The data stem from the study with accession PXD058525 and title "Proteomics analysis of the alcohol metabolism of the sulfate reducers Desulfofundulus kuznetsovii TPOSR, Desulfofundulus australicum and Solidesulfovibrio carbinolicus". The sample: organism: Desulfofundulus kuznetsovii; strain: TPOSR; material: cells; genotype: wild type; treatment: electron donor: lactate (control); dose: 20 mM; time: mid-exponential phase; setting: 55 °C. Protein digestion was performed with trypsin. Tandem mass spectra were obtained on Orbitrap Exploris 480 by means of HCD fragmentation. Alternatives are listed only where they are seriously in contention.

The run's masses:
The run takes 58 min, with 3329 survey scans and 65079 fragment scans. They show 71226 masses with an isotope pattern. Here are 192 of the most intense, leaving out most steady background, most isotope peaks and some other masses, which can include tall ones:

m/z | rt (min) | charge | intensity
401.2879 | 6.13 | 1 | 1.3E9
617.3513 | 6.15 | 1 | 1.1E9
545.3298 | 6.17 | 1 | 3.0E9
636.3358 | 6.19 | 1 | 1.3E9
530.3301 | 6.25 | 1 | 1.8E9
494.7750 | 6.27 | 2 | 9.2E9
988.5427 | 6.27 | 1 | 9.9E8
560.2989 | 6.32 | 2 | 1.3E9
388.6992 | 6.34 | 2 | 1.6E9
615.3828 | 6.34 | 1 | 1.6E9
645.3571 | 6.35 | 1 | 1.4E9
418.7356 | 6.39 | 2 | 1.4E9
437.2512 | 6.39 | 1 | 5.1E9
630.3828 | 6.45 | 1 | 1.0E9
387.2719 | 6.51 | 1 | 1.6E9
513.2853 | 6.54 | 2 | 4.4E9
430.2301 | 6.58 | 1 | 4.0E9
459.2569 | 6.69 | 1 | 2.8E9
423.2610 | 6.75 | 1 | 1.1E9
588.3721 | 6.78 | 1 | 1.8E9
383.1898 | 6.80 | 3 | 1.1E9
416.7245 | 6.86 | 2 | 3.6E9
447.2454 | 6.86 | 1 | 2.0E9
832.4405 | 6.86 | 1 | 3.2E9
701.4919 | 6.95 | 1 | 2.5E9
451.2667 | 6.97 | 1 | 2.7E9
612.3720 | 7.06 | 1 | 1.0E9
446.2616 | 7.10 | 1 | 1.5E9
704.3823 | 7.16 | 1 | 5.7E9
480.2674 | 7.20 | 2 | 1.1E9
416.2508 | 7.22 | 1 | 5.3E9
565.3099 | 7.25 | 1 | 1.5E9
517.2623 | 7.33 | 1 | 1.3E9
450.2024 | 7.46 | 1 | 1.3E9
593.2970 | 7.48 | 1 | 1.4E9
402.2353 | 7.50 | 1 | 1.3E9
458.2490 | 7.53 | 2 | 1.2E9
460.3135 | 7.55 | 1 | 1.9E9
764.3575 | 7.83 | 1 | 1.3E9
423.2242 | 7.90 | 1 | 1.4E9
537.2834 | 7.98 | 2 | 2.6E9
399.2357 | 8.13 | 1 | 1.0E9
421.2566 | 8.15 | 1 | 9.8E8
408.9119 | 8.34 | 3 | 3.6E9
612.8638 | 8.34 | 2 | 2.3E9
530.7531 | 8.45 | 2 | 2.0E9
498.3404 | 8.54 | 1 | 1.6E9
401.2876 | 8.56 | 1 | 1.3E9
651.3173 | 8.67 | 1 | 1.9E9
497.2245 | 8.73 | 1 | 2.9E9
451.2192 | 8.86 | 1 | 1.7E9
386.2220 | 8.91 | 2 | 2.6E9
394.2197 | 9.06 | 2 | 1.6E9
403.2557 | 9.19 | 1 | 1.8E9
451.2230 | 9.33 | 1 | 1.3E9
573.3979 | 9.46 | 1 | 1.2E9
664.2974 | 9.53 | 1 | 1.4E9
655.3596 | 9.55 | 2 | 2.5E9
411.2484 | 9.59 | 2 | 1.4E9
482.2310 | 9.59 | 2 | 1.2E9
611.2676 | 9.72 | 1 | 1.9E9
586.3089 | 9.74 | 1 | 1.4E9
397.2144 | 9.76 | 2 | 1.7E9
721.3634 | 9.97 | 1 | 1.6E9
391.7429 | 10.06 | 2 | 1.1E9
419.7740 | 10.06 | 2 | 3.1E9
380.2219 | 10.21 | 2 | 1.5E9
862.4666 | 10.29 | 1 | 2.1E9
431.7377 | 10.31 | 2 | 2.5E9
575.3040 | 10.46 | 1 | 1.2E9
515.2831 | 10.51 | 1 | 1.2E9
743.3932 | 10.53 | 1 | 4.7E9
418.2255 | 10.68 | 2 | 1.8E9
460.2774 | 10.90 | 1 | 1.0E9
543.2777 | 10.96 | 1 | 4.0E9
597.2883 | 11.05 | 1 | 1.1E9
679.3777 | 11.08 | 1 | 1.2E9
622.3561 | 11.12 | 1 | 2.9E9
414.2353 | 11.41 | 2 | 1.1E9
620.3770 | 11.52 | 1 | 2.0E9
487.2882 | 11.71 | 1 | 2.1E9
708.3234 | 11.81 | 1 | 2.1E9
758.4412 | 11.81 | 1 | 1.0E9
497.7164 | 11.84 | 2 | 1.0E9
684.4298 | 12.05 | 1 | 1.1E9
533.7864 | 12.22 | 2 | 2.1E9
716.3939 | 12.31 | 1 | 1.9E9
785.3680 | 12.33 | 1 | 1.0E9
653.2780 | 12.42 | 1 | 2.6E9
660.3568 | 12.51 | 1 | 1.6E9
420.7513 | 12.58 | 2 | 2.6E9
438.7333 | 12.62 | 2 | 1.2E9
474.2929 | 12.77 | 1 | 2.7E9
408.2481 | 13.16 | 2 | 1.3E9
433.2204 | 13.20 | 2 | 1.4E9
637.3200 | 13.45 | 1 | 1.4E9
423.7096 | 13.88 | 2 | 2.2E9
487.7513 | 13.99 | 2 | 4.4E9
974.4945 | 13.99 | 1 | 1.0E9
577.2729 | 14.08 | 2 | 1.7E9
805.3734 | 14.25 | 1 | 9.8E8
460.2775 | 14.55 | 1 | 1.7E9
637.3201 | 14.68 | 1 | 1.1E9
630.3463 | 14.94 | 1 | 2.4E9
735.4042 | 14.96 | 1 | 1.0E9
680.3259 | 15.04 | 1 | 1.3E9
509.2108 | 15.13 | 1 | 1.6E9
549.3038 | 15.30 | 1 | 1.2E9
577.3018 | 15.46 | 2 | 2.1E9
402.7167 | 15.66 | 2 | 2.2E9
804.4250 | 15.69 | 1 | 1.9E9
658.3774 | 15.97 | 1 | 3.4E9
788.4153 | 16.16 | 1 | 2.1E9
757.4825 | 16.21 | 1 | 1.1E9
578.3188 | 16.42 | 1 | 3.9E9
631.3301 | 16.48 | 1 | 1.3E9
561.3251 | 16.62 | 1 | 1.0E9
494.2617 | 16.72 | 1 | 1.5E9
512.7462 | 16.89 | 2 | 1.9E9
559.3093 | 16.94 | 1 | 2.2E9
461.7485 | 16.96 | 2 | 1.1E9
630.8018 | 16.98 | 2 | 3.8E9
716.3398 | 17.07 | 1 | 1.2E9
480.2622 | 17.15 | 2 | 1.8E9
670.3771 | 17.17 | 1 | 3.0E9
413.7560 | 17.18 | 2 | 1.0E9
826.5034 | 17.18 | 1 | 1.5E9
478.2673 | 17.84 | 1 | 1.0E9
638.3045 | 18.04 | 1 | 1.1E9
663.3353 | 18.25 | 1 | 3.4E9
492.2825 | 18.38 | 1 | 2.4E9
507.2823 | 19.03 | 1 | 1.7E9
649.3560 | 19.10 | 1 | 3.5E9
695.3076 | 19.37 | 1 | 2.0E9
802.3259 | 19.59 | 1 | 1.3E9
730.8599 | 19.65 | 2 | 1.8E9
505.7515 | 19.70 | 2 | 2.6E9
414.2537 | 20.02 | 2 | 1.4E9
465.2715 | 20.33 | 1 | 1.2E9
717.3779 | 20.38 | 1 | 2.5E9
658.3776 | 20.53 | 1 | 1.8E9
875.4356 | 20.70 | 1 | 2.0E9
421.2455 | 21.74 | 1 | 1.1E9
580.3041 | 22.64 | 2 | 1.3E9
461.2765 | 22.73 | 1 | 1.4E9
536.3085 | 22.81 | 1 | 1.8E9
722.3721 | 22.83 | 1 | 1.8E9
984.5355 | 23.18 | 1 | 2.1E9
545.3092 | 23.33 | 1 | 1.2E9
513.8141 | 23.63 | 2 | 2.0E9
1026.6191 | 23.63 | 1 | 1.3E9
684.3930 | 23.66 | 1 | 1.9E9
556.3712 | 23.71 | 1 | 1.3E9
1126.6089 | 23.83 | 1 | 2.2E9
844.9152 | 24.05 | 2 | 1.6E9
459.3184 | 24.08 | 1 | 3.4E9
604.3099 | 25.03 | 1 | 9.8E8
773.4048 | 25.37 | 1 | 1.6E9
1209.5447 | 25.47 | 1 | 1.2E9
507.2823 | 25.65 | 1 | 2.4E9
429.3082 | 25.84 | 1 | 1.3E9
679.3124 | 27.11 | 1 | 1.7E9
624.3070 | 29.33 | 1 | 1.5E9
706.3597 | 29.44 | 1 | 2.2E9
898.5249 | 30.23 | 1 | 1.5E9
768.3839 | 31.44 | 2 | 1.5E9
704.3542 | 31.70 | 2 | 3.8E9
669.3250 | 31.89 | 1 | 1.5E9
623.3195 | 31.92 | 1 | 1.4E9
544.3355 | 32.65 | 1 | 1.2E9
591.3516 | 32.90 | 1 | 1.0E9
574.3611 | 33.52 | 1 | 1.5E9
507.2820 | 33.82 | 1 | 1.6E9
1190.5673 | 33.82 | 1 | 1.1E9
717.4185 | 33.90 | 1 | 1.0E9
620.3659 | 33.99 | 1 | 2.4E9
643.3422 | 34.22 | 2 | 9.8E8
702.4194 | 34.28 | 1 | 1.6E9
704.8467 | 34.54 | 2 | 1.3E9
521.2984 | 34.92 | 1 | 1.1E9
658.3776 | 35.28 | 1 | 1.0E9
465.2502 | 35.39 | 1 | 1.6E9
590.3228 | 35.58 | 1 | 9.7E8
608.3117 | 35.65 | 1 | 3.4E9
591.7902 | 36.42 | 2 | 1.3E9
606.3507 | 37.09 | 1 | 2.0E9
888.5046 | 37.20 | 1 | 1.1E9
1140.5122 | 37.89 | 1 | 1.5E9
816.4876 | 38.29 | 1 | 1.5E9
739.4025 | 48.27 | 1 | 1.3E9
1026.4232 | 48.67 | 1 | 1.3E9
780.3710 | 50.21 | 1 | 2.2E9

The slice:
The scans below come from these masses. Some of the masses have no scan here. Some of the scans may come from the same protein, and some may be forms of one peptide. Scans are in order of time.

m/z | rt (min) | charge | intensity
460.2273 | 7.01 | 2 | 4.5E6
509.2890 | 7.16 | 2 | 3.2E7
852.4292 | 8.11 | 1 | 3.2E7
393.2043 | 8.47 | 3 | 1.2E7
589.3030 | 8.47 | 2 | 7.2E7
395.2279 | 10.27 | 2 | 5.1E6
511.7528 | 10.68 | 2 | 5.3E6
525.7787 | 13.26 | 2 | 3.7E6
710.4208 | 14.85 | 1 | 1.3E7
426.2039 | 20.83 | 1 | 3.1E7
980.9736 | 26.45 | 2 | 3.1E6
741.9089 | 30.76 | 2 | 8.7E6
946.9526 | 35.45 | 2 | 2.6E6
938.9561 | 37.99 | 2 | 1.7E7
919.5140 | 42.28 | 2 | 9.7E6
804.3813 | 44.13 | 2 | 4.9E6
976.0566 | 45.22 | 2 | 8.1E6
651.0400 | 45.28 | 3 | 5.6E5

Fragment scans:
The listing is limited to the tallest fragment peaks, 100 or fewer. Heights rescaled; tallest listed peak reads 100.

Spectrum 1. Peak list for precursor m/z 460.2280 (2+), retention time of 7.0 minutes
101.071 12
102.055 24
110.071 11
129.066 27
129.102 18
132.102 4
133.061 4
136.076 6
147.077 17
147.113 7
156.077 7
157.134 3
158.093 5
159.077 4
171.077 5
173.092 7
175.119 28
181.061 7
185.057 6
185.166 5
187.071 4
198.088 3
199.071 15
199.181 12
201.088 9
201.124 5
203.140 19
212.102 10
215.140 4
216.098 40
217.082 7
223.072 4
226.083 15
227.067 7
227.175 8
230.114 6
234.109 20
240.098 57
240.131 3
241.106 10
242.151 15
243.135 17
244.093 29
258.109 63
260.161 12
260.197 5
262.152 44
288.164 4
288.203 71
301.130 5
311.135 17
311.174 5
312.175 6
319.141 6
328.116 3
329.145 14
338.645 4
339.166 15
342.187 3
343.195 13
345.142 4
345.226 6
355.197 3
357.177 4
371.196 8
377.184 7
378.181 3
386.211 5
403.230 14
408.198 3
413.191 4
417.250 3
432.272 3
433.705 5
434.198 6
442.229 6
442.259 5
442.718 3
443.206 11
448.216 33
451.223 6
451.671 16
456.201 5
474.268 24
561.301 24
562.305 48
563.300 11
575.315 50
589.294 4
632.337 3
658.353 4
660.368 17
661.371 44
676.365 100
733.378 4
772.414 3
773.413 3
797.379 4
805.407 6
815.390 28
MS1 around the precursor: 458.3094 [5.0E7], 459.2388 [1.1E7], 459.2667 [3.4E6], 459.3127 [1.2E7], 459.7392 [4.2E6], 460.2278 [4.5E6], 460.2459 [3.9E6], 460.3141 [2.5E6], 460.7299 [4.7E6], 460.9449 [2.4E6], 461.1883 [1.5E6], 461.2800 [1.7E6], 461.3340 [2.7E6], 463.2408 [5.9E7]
Potential peptides:
- NETTADLR	98%
From: NADH-quinone oxidoreductase subunit E (SAMN02745218_01099, A0A1M4XHI0, Desulfofundulus australicus)
Marked peaks: 102.055 Imm-E, 158.093 y1-NH3, 175.119 y1, 216.098 a2, 226.083 b2-H2O, 227.067 b2-NH3, 244.093 b2, 288.164 y5^2, 288.203 y2, 328.116 b3-NH3, 345.142 b3, 403.230 y3, 451.223 precursor-H2O^2, 474.268 y4, 575.315 y5, 658.353 y6-H2O, 676.365 y6, 805.407 y7

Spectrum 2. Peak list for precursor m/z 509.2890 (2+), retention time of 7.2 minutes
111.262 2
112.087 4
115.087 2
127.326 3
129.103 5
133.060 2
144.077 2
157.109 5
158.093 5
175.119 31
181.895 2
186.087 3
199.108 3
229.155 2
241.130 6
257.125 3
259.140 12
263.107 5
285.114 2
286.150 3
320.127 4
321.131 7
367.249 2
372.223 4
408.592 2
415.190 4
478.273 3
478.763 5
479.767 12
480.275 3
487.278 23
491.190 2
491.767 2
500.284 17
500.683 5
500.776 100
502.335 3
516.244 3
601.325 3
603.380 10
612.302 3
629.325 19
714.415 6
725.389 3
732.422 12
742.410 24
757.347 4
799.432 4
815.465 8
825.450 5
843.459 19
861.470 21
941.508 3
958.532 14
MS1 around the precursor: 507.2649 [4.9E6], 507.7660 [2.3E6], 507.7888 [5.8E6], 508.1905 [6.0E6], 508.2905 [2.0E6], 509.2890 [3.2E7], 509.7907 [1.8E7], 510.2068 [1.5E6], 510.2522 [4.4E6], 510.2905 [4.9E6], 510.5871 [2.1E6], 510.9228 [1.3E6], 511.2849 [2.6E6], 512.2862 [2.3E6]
Potential peptides:
- REETIITR	99%
From: Adenylosuccinate synthetase (purA, A0A1M6D4E7, Desulfofundulus thermosubterraneus)
Marked peaks: 112.087 Imm-R-NH3, 157.109 y1-H2O, 158.093 y1-NH3, 175.119 y1, 259.140 y2-NH3, 286.150 b2, 372.223 y3-NH3, 415.190 b3, 500.284 precursor-H2O^2, 500.776 precursor-NH3^2, 502.335 y4, 516.244 b4, 603.380 y5, 612.302 b5-NH3, 629.325 b5, 714.415 y6-H2O, 725.389 b6-NH3, 732.422 y6, 742.410 b6, 815.465 a7, 825.450 b7-H2O, 843.459 b7, 861.470 y7

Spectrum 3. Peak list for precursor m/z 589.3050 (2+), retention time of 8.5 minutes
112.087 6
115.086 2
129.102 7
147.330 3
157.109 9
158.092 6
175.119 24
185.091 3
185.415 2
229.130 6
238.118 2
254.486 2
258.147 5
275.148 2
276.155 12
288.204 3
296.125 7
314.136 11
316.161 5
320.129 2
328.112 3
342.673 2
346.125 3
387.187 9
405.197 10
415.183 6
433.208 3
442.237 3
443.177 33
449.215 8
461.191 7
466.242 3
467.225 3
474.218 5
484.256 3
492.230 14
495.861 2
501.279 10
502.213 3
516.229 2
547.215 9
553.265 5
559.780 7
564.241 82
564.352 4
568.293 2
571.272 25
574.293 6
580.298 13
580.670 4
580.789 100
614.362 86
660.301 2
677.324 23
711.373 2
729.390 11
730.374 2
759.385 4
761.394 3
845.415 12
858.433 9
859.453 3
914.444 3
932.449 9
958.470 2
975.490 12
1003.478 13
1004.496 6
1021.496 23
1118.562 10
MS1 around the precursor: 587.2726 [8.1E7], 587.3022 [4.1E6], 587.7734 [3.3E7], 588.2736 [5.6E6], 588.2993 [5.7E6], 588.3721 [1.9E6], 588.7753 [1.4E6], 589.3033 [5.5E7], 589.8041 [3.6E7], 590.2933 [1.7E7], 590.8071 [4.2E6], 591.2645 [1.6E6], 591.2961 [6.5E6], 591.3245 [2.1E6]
Potential peptides:
- RYEDLPASAR	99%
From: Adenylosuccinate synthetase (purA, A0A1M6D4E7, Desulfofundulus thermosubterraneus)
Marked peaks: 112.087 Imm-R-NH3, 157.109 y1-H2O, 158.092 y1-NH3, 175.119 y1, 229.130 y2-NH3, 316.161 y3-NH3, 449.215 b3, 484.256 y5-NH3, 501.279 y5, 547.215 b4-NH3, 564.241 b4, 580.298 precursor-H2O^2, 580.789 precursor-NH3^2, 614.362 y6, 660.301 b5-NH3, 677.324 b5, 711.373 y7-H2O, 729.390 y7, 845.415 b7, 858.433 y8, 914.444 b8-H2O, 932.449 b8, 975.490 a9, 1003.478 b9, 1021.496 y9

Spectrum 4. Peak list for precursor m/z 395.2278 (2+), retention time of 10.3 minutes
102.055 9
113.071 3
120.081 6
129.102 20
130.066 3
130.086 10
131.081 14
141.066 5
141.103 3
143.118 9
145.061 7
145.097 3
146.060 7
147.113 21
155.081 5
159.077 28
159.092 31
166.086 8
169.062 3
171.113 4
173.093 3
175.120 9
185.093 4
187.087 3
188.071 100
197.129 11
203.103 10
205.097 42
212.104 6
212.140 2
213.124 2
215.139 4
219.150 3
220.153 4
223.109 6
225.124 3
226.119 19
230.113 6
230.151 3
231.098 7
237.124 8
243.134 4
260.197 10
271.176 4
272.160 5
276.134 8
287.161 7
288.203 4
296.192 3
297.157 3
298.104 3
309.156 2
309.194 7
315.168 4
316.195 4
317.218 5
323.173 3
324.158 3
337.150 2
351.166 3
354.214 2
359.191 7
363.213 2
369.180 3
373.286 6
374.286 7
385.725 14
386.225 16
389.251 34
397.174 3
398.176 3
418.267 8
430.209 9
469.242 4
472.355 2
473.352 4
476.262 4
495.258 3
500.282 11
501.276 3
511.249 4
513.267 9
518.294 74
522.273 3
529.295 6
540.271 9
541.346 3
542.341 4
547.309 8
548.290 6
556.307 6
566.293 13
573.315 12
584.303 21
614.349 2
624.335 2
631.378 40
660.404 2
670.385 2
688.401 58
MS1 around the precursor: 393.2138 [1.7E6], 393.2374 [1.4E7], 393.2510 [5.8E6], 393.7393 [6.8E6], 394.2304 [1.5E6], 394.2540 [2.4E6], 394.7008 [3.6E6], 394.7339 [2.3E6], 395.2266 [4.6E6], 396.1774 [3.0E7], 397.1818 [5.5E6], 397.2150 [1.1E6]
Potential peptides:
- TGLETIR	99%
From: Adenylosuccinate synthetase (purA, A0A1M6D4E7, Desulfofundulus thermosubterraneus)
Marked peaks: 102.055 Imm-E, 131.081 a2, 141.066 b2-H2O, 159.077 b2, 175.120 y1, 271.176 y2-NH3, 272.160 b3, 288.203 y2, 316.195 y5^2, 386.225 precursor-H2O^2, 389.251 y3, 500.282 y4-H2O, 518.294 y4, 614.349 y5-NH3, 631.378 y5, 670.385 y6-H2O, 688.401 y6

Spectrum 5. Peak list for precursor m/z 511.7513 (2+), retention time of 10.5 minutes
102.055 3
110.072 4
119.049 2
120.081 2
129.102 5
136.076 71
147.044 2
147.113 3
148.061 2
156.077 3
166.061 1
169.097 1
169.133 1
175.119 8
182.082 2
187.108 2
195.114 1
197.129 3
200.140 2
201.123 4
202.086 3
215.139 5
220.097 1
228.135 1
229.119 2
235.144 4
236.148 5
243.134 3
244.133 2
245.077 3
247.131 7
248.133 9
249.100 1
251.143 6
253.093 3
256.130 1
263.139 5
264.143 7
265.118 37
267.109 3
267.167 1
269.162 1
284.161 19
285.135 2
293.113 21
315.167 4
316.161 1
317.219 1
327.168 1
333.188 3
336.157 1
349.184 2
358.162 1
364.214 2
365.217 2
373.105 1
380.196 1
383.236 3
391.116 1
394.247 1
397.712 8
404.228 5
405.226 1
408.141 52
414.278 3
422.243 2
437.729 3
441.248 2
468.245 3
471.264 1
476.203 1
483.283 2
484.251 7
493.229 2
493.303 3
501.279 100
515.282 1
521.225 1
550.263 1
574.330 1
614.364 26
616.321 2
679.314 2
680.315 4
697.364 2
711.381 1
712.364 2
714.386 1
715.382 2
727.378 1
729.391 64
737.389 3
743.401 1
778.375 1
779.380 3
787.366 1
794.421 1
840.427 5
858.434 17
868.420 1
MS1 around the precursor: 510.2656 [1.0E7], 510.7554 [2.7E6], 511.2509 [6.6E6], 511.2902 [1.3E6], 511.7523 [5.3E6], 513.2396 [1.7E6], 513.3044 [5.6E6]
Potential peptides:
- YEDLPASAR picked at isotope +1	90%
From: Adenylosuccinate synthetase (purA, A0A1M6D4E7, Desulfofundulus thermosubterraneus)
Marked peaks: 102.055 Imm-E, 136.076 Imm-Y, 169.097 internal PA, 175.119 y1, 201.123 internal DL-CO, 229.119 internal DL, 245.077 internal ED, 251.143 y5^2, 256.130 internal PAS, 265.118 a2, 293.113 b2, 316.161 y3-NH3, 327.168 internal PASA, 333.188 y3, 358.162 internal EDL, 404.228 y4, 408.141 b3, 484.251 y5-NH3, 493.229 a4, 501.279 y5, 521.225 b4, 614.364 y6, 711.381 y7-H2O, 712.364 y7-NH3, 729.391 y7, 840.427 y8-H2O, 858.434 y8

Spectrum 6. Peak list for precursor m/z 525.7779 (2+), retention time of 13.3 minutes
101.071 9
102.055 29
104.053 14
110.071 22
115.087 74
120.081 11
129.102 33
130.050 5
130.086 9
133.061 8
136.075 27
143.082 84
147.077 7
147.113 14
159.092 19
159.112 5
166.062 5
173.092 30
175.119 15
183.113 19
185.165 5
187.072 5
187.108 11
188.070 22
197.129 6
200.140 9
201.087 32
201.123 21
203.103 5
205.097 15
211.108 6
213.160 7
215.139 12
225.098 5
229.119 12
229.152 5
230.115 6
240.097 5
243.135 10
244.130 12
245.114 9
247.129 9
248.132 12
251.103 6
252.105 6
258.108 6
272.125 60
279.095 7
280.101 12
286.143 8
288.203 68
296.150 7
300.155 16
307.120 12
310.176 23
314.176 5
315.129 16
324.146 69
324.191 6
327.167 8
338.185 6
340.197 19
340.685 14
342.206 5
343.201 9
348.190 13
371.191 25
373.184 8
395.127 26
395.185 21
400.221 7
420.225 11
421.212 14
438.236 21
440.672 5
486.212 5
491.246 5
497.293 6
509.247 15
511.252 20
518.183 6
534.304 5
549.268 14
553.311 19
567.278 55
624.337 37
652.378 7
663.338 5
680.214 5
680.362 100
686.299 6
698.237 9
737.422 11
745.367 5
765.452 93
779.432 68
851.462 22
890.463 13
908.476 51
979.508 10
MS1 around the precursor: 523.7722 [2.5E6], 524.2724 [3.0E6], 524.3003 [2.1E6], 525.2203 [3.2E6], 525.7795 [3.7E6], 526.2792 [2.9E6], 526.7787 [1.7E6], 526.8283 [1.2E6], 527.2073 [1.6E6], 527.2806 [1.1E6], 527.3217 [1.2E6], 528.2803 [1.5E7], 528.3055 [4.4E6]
Potential peptides:
- AAEVLEQYK	99%
From: NADH-quinone oxidoreductase subunit E (SAMN02745218_01099, A0A1M4XHI0, Desulfofundulus australicus)
Marked peaks: 101.071 Imm-Q, 102.055 Imm-E, 115.087 a2, 129.102 y1-H2O, 130.086 y1-NH3, 136.075 Imm-Y, 143.082 b2, 147.113 y1, 244.130 a3, 272.125 b3, 300.155 internal AEV, 310.176 y2, 340.685 y5^2, 343.201 a4, 371.191 b4, 420.225 y3-H2O, 421.212 y3-NH3, 438.236 y3, 549.268 y4-H2O, 567.278 y4, 663.338 y5-NH3, 680.362 y5, 779.432 y6, 890.463 y7-H2O, 908.476 y7, 979.508 y8

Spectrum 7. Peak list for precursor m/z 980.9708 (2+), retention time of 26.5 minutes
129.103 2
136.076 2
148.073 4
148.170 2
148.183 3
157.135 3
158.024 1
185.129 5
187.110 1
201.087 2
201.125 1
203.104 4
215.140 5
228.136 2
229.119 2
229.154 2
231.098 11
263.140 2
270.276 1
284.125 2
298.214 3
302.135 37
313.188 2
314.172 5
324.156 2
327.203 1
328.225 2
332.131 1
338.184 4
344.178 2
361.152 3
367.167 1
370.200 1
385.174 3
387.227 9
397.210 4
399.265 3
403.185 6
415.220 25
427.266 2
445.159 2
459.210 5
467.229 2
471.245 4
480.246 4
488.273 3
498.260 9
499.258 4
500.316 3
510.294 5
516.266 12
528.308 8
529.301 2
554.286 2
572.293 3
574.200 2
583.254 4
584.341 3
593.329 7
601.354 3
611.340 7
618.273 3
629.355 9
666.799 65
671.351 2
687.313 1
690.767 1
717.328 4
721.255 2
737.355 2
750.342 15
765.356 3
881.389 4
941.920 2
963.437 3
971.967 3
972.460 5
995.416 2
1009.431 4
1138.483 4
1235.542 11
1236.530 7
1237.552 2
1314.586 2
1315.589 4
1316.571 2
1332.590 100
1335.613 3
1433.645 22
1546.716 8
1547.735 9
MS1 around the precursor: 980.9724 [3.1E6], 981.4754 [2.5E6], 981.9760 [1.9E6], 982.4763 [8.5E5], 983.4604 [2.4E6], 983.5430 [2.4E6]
Potential peptides:
- TEAILTPPEQMPGEEYR	99%
From: Transcription termination/antitermination protein NusA (nusA, A0A1M6B4K7, Desulfofundulus thermosubterraneus)
Marked peaks: 136.076 Imm-Y, 157.135 internal AI-CO, 185.129 internal AI, 201.087 internal EA, 203.104 a2, 215.140 internal LT, 231.098 b2, 284.125 b3-H2O, 298.214 internal AIL, 302.135 b3, 314.172 internal EAI, 324.156 internal PPE, 328.225 internal ILT, 338.184 y2, 387.227 a4, 397.210 b4-H2O, 415.220 b4, 467.229 y3, 510.294 b5-H2O, 528.308 b5, 583.254 internal PPEQM, 601.354 a6, 611.340 b6-H2O, 618.273 y10^2, 629.355 b6, 666.799 y11^2, 717.328 y12^2, 750.342 y6, 765.356 y13-NH3^2, 881.389 y7, 971.967 precursor-H2O^2, 972.460 precursor-NH3^2, 1009.431 y8, 1138.483 y9, 1235.542 y10, 1314.586 y11-H2O, 1332.590 y11, 1433.645 y12, 1546.716 y13

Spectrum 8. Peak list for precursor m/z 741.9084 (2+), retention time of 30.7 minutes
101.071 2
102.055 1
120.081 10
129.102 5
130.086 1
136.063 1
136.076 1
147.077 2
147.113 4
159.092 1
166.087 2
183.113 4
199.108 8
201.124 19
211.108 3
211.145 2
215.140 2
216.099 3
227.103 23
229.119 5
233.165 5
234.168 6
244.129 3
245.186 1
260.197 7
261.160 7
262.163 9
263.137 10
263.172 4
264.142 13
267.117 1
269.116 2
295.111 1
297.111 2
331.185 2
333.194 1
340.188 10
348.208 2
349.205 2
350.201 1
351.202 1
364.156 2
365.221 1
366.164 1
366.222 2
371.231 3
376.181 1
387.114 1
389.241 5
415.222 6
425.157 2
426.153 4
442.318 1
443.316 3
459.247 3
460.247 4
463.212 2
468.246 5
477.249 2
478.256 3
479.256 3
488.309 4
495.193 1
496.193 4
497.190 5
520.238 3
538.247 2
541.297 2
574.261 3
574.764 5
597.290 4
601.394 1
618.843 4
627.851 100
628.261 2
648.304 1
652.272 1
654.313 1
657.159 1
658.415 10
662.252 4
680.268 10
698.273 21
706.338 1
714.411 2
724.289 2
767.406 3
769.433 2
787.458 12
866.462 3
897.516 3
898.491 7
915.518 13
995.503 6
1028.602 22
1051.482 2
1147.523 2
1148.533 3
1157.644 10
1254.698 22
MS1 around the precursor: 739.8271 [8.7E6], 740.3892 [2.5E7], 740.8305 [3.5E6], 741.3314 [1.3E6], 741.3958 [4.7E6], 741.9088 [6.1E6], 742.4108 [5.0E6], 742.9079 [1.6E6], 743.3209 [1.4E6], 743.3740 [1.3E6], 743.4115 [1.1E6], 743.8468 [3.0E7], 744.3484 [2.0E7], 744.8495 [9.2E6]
Potential peptides:
- EVPELQEGLVELK	99%
From: Transcription termination/antitermination protein NusA (nusA, A0A1M6B4K7, Desulfofundulus thermosubterraneus)
Marked peaks: 101.071 Imm-Q, 102.055 a1, 129.102 y1-H2O, 130.086 y1-NH3, 147.113 y1, 199.108 internal PE-CO, 201.124 a2, 211.108 b2-H2O, 227.103 internal PE, 229.119 b2, 260.197 y2, 340.188 internal PEL, 371.231 y3-H2O, 389.241 y3, 468.246 internal PELQ, 488.309 y4, 597.290 internal PELQE, 601.394 y5, 618.843 y11-H2O^2, 627.851 y11^2, 654.313 internal PELQEG, 658.415 y6, 787.458 y7, 898.491 y8-NH3, 915.518 y8, 995.503 b9, 1028.602 y9, 1157.644 y10, 1254.698 y11

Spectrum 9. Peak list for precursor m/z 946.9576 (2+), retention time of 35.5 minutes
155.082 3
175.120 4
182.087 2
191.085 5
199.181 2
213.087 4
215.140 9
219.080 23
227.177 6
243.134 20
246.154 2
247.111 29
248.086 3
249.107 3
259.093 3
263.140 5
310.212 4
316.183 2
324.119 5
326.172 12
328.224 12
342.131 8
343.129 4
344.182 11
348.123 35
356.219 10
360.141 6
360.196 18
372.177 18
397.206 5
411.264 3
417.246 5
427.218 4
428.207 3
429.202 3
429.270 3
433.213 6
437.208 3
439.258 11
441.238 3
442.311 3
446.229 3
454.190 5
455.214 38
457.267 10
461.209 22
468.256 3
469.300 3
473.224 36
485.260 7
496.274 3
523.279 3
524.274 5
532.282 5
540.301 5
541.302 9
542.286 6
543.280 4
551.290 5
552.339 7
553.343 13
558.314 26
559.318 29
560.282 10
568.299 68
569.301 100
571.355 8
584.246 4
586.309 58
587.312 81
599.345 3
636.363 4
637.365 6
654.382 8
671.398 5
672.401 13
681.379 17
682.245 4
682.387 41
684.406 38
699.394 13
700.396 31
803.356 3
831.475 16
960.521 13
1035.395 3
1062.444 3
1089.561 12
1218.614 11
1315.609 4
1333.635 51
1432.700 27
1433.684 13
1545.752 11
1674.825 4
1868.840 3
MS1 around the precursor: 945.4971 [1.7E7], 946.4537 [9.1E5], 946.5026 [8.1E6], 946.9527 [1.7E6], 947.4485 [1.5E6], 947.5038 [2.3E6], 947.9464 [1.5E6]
Potential peptides:
- M[Oxidation]AELVDEEEFPGLLER	99%
From: Adenylosuccinate synthetase (purA, A0A1M6D4E7, Desulfofundulus thermosubterraneus)
Marked peaks: 155.082 b2-CH4SO, 175.120 y1, 191.085 a2, 219.080 b2, 348.123 b3, 356.219 internal LLE, 397.206 b4-CH4SO, 417.246 y3, 433.213 a4, 461.209 b4, 532.282 a5, 560.282 b5, 684.406 y6, 831.475 y7, 960.521 y8, 1062.444 b9, 1089.561 y9, 1218.614 y10, 1315.609 y11-H2O, 1333.635 y11, 1432.700 y12, 1674.825 y14

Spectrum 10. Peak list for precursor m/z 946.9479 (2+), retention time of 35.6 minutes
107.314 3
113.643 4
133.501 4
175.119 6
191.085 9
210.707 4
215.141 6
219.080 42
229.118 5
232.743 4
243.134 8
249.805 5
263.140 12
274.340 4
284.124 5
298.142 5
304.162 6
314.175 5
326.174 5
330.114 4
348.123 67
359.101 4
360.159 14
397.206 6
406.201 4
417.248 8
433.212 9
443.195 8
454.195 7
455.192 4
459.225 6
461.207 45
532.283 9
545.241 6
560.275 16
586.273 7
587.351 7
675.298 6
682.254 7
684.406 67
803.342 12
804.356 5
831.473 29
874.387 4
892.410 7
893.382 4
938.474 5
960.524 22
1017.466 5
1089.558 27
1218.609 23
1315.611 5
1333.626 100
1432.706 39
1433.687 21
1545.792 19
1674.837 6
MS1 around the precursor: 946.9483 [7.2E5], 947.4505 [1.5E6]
The same precursor as scan 9 and at about the same time. Recurring here: that scan's y6, y7, y8, y9, y10, y11, y12 and y14.
Potential peptides:
- M[Oxidation]AELVDEEEFPGLLER	90%
From: Adenylosuccinate synthetase (purA, A0A1M6D4E7, Desulfofundulus thermosubterraneus)
Marked peaks: 175.119 y1, 191.085 a2, 215.141 internal EL-CO, 219.080 b2, 243.134 internal EL, 284.124 b3-CH4SO, 304.162 y2, 330.114 b3-H2O, 348.123 b3, 397.206 b4-CH4SO, 417.248 y3, 433.212 a4, 443.195 b4-H2O, 461.207 b4, 532.283 a5, 560.275 b5, 587.351 y5, 675.298 b6, 684.406 y6, 804.356 b7, 831.473 y7, 960.524 y8, 1089.558 y9, 1218.609 y10, 1315.611 y11-H2O, 1333.626 y11, 1432.706 y12, 1545.792 y13, 1674.837 y14

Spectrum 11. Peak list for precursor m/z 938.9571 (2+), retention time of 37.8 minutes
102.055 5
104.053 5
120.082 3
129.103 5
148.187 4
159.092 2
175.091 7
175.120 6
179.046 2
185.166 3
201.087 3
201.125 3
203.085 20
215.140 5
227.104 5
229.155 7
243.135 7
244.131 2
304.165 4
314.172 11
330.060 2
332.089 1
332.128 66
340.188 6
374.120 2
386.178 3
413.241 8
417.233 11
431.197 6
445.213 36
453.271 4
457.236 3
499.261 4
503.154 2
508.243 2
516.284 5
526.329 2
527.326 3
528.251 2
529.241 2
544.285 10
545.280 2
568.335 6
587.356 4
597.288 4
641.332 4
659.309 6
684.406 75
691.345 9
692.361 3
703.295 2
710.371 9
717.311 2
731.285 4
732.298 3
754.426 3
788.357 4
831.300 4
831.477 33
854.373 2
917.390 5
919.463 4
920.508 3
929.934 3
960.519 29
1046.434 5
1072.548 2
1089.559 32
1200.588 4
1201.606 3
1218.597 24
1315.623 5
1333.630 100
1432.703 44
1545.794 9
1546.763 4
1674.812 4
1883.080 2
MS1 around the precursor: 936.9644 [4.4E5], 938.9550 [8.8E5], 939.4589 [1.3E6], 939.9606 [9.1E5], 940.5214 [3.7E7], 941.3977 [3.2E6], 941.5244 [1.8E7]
Compared with scan 10, this peptide measures about 15.98 Da lighter. Shared peaks include that scan's y7, y8, y9, y10, y11, y12, y13 and y14. Moved by the same mass: scan 10's b5 to 544.285, b6 to 659.309, b7 to 788.357.
Potential peptides:
- MAELVDEEEFPGLLER	99%
From: Adenylosuccinate synthetase (purA, A0A1M6D4E7, Desulfofundulus thermosubterraneus)
Marked peaks: 102.055 Imm-E, 104.053 Imm-M, 120.082 Imm-F, 175.091 a2, 175.120 y1, 201.087 internal AE, 203.085 b2, 215.140 internal EL-CO, 243.135 internal EL, 304.165 y2, 314.172 internal AEL, 332.128 b3, 374.120 internal DEE, 413.241 internal AELV, 431.197 internal EFPG, 445.213 b4, 516.284 a5, 544.285 b5, 545.280 y9^2, 587.356 y5, 659.309 b6, 684.406 y6, 788.357 b7, 831.477 y7, 917.390 b8, 929.934 precursor-H2O^2, 960.519 y8, 1046.434 b9, 1072.548 y9-NH3, 1089.559 y9, 1200.588 y10-H2O, 1218.597 y10, 1315.623 y11-H2O, 1333.630 y11, 1432.703 y12, 1545.794 y13, 1674.812 y14

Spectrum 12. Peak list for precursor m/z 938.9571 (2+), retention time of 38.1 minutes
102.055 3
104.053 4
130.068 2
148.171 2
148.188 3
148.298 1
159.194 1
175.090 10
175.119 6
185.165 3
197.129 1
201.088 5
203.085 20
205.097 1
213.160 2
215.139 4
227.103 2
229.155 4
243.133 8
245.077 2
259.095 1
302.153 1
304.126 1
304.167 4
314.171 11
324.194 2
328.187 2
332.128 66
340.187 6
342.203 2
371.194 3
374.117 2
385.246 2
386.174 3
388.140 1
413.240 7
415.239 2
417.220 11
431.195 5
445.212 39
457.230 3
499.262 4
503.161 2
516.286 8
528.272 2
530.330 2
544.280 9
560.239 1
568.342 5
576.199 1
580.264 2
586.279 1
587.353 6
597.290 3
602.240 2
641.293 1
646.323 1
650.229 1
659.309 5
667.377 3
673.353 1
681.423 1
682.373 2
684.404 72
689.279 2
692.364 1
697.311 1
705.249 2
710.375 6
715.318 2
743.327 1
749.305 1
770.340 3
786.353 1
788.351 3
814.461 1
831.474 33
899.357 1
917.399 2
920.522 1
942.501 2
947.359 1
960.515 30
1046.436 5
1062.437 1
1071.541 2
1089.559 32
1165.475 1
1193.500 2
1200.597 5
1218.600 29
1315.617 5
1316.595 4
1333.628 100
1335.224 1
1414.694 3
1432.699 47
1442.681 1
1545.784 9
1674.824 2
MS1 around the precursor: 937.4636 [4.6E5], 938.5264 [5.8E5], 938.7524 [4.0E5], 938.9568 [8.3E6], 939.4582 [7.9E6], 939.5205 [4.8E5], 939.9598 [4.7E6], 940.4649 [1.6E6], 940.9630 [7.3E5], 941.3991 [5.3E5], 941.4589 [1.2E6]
The same precursor as scan 11 and at about the same time. Recurring here: that scan's y7, y8, y9, y10, y11, y12, y13 and y14.
Potential peptides:
- MAELVDEEEFPGLLER	99%
From: Adenylosuccinate synthetase (purA, A0A1M6D4E7, Desulfofundulus thermosubterraneus)
Marked peaks: 102.055 Imm-E, 104.053 Imm-M, 175.090 a2, 175.119 y1, 185.165 internal LV-CO, 201.088 internal AE, 203.085 b2, 213.160 internal LV, 215.139 internal EL-CO, 243.133 internal EL, 245.077 internal DE, 259.095 internal EE, 314.171 internal AEL, 324.194 internal ELV-H2O, 328.187 internal LVD, 332.128 b3, 342.203 internal ELV, 374.117 internal DEE, 413.240 internal AELV, 417.220 a4, 431.195 internal EFPG, 445.212 b4, 457.230 internal ELVD, 503.161 internal DEEE, 516.286 a5, 530.330 y4, 544.280 b5, 587.353 y5, 641.293 b6-H2O, 659.309 b6, 667.377 y6-NH3, 684.404 y6, 770.340 b7-H2O, 788.351 b7, 831.474 y7, 917.399 b8, 942.501 y8-H2O, 960.515 y8, 1046.436 b9, 1071.541 y9-H2O, 1089.559 y9, 1193.500 b10, 1200.597 y10-H2O, 1218.600 y10, 1315.617 y11-H2O, 1316.595 y11-NH3, 1333.628 y11, 1414.694 y12-H2O, 1432.699 y12, 1545.784 y13, 1674.824 y14

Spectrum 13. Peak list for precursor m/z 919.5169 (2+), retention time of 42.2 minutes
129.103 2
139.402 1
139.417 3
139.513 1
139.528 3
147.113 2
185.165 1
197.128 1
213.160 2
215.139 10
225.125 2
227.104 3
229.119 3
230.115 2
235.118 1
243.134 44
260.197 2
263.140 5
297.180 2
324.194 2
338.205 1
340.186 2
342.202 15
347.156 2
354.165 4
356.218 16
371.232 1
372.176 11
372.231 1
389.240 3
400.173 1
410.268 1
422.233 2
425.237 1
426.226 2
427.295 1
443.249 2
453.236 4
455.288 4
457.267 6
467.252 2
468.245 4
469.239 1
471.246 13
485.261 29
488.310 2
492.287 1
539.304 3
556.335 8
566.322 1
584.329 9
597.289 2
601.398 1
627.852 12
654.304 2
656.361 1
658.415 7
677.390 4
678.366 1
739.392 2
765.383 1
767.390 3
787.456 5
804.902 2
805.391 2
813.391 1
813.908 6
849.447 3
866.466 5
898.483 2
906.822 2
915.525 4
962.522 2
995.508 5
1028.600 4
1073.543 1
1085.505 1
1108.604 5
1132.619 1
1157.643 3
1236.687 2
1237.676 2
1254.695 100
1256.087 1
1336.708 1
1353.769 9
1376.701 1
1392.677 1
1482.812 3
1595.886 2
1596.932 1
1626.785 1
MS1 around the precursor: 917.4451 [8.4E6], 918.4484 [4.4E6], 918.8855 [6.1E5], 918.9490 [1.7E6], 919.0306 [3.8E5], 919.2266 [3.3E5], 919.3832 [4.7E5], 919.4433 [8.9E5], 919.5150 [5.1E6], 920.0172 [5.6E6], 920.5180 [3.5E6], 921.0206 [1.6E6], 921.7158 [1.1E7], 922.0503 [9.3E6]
Compared with scan 8, the neutral mass is about 355.22 Da heavier. The peaks in common include that scan's y4, y5, y6, y7, y9, y10, y11 and y11^2. Moved by the same mass: scan 8's b2 to 584.329 (b5 here).
Potential peptides:
- LELEVPELQEGLVELK	99%
From: Transcription termination/antitermination protein NusA (nusA, A0A1M6B4K7, Desulfofundulus thermosubterraneus)
Marked peaks: 129.103 y1-H2O, 147.113 y1, 185.165 internal LV-CO, 197.128 internal VP, 213.160 internal LV, 215.139 a2, 225.125 b2-H2O, 227.104 internal PE, 229.119 internal EV, 243.134 b2, 260.197 y2, 324.194 internal LEV-H2O, 338.205 b3-H2O, 340.186 internal PEL, 342.202 internal LEV, 354.165 internal ELE-H2O, 356.218 b3, 371.232 y3-H2O, 372.176 internal ELE, 389.240 y3, 455.288 internal LVEL, 457.267 a4, 467.252 b4-H2O, 468.245 internal PELQ, 471.246 internal ELEV, 485.261 b4, 488.310 y4, 556.335 a5, 566.322 b5-H2O, 584.329 b5, 597.289 internal PELQE, 601.398 y5, 627.852 y11^2, 658.415 y6, 677.390 y12^2, 787.456 y7, 898.483 y8-NH3, 1028.600 y9, 1157.643 y10, 1236.687 y11-H2O, 1237.676 y11-NH3, 1254.695 y11, 1353.769 y12, 1482.812 y13, 1595.886 y14

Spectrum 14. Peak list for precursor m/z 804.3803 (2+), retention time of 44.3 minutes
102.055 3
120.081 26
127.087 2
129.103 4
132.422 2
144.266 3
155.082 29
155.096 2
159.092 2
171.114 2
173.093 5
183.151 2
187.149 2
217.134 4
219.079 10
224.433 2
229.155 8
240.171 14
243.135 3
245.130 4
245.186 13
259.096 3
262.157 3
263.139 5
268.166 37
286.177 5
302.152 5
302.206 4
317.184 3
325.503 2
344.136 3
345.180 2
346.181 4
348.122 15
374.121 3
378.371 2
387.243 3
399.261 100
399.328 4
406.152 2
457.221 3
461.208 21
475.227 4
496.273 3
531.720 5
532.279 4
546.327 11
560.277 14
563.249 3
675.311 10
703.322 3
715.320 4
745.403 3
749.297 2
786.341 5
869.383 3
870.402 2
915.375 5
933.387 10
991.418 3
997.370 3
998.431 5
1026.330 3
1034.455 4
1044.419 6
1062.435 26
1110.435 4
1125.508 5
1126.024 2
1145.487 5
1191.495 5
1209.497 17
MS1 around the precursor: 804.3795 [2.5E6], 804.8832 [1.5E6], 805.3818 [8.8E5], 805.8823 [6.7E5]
Against scan 10, the neutral mass is about 285.14 Da lighter. The peaks in common include scan 10's b2, b3, b4, b5 and b6. Moved by the same mass: that scan's y6 to 399.261 (y4 here), y7 to 546.327 (y5 here).
Potential peptides:
- M[Oxidation]AELVDEEEFPGLL	99%
From: Adenylosuccinate synthetase (purA, A0A1M6D4E7, Desulfofundulus thermosubterraneus)
Marked peaks: 102.055 Imm-E, 120.081 Imm-F, 155.082 b2-CH4SO, 171.114 internal GL, 217.134 internal FP-CO, 219.079 b2, 243.135 internal EL, 245.130 internal FP, 245.186 y2, 268.166 internal PGL, 302.152 internal FPG, 302.206 y3, 348.122 b3, 374.121 internal DEE, 399.261 y4, 461.208 b4, 496.273 b5-CH4SO, 532.279 a5, 546.327 y5, 560.277 b5, 675.311 b6, 786.341 b7-H2O, 869.383 b8-CH4SO, 915.375 b8-H2O, 933.387 b8, 998.431 b9-CH4SO, 1044.419 b9-H2O, 1062.435 b9, 1191.495 b10-H2O, 1209.497 b10

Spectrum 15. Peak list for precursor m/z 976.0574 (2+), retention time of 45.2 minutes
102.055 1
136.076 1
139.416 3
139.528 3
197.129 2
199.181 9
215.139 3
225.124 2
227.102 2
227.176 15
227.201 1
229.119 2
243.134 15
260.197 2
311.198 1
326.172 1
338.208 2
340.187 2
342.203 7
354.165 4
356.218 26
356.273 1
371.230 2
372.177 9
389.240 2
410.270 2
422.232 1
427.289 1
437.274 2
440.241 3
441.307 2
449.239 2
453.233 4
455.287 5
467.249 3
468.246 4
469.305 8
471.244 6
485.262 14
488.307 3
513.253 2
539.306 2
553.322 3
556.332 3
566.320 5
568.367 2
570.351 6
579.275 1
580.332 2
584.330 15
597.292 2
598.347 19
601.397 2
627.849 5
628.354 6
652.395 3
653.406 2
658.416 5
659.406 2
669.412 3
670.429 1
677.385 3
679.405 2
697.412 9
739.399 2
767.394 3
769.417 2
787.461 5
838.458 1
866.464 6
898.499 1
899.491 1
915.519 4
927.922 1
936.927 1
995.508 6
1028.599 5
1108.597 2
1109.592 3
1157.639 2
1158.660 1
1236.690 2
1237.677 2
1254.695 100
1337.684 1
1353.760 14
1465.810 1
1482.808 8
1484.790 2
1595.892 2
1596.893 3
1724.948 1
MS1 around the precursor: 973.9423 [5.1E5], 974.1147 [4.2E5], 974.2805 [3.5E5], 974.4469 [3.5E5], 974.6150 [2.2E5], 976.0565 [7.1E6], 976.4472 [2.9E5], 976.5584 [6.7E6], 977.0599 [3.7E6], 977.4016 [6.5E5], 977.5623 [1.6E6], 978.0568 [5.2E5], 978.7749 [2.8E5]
Against scan 13, this peptide measures about 113.08 Da heavier. Recurring here: that scan's y9, y10, y11, y11^2, y12, y12^2, y13 and y14. Moved by the same mass: that scan's b2 to 356.218 (b3 here), b3 to 469.305 (b4 here), b4 to 598.347 (b5 here), b5 to 697.412 (b6 here).
Potential peptides:
- LLELEVPELQEGLVELK	99%
From: Transcription termination/antitermination protein NusA (nusA, A0A1M6B4K7, Desulfofundulus thermosubterraneus)
Marked peaks: 102.055 Imm-E, 197.129 internal VP, 199.181 a2, 215.139 internal LE-CO, 225.124 internal LE-H2O, 227.102 internal PE, 227.176 b2, 229.119 internal EV, 243.134 internal LE, 260.197 y2, 326.172 internal EVP, 338.208 b3-H2O, 340.187 internal PEL, 342.203 internal LEV, 354.165 internal ELE-H2O, 356.218 b3, 371.230 y3-H2O, 372.177 internal ELE, 389.240 y3, 441.307 a4, 455.287 internal LVEL, 468.246 internal PELQ, 469.305 b4, 471.244 internal ELEV, 485.262 internal LELE, 488.307 y4, 570.351 a5, 580.332 b5-H2O, 597.292 internal PELQE, 598.347 b5, 601.397 y5, 627.849 y11^2, 628.354 y11^2+i, 658.416 y6, 677.385 y12^2, 679.405 b6-H2O, 697.412 b6, 787.461 y7, 898.499 y8-NH3, 915.519 y8, 1028.599 y9, 1157.639 y10, 1236.690 y11-H2O, 1237.677 y11-NH3, 1254.695 y11, 1353.760 y12, 1482.808 y13, 1595.892 y14, 1596.893 y14+i, 1724.948 y15

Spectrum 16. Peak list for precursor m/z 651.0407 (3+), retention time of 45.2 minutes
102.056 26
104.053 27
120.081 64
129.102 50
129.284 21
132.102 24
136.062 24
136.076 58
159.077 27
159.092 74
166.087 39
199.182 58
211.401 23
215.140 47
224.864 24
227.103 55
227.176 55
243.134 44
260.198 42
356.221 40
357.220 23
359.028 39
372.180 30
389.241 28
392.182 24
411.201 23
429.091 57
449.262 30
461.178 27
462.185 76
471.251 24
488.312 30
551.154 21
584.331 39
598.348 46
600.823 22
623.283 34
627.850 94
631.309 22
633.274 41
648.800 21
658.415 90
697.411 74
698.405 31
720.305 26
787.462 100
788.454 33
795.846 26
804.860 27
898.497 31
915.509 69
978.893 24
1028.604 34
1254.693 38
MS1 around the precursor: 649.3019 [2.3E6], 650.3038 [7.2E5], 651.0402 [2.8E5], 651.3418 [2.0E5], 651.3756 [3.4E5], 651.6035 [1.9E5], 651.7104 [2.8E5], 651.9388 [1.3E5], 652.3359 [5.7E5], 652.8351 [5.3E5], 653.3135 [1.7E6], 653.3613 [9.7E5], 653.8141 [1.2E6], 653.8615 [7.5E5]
Same neutral mass as scan 15, at another charge and at about the same time. Recurring here: scan 15's y3, y4, y6, y7, y8, y9, y11 and y11^2.
Potential peptides:
- LLELEVPELQEGLVELK	99%
From: Transcription termination/antitermination protein NusA (nusA, A0A1M6B4K7, Desulfofundulus thermosubterraneus)
Marked peaks: 102.056 Imm-E, 129.102 y1-H2O, 199.182 a2, 227.176 b2, 260.198 y2, 356.221 b3, 372.180 internal ELE, 389.241 y3, 449.262 y8-H2O^2, 488.312 y4, 598.348 b5, 627.850 y11^2, 658.415 y6, 697.411 b6, 787.462 y7, 898.497 y8-NH3, 915.509 y8, 1028.604 y9, 1254.693 y11

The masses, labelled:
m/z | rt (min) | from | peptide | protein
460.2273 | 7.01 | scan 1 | NETTADLR | NADH-quinone oxidoreductase subunit E (A0A1M4XHI0)
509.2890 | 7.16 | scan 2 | REETIITR | purA
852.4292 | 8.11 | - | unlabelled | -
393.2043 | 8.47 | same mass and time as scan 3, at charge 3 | RYEDLPASAR | purA
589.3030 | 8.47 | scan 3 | RYEDLPASAR | purA
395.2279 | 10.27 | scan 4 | TGLETIR | purA
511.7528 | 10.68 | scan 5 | YEDLPASAR picked at isotope +1 | purA
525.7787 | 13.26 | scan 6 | AAEVLEQYK | NADH-quinone oxidoreductase subunit E (A0A1M4XHI0)
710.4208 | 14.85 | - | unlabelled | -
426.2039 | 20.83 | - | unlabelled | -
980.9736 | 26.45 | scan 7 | TEAILTPPEQMPGEEYR | nusA
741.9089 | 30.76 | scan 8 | EVPELQEGLVELK | nusA
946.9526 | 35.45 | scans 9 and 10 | M[Oxidation]AELVDEEEFPGLLER | purA
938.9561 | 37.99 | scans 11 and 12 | MAELVDEEEFPGLLER | purA
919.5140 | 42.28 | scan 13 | LELEVPELQEGLVELK | nusA
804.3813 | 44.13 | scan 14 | M[Oxidation]AELVDEEEFPGLL | purA
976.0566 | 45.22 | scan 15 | LLELEVPELQEGLVELK | nusA
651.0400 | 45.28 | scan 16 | LLELEVPELQEGLVELK | nusA

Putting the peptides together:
- Scans 1 and 6: 2 peptides of NADH-quinone oxidoreductase subunit E (SAMN02745218_01099, A0A1M4XHI0, Desulfofundulus australicus). These scans cover residues 114-121 and 154-162 of its 162 residues.
- Scans 2, 3, 4, 5, 9, 10, 11, 12 and 14: 6 peptides of Adenylosuccinate synthetase (purA, A0A1M6D4E7, Desulfofundulus thermosubterraneus). These scans cover residues 147-162, 335-341, 385-394 and 417-424 of its 427 residues.
- Scans 7, 8, 13, 15 and 16: 4 peptides of Transcription termination/antitermination protein NusA (nusA, A0A1M6B4K7, Desulfofundulus thermosubterraneus). These scans cover residues 157-173 and 207-223 of its 361 residues.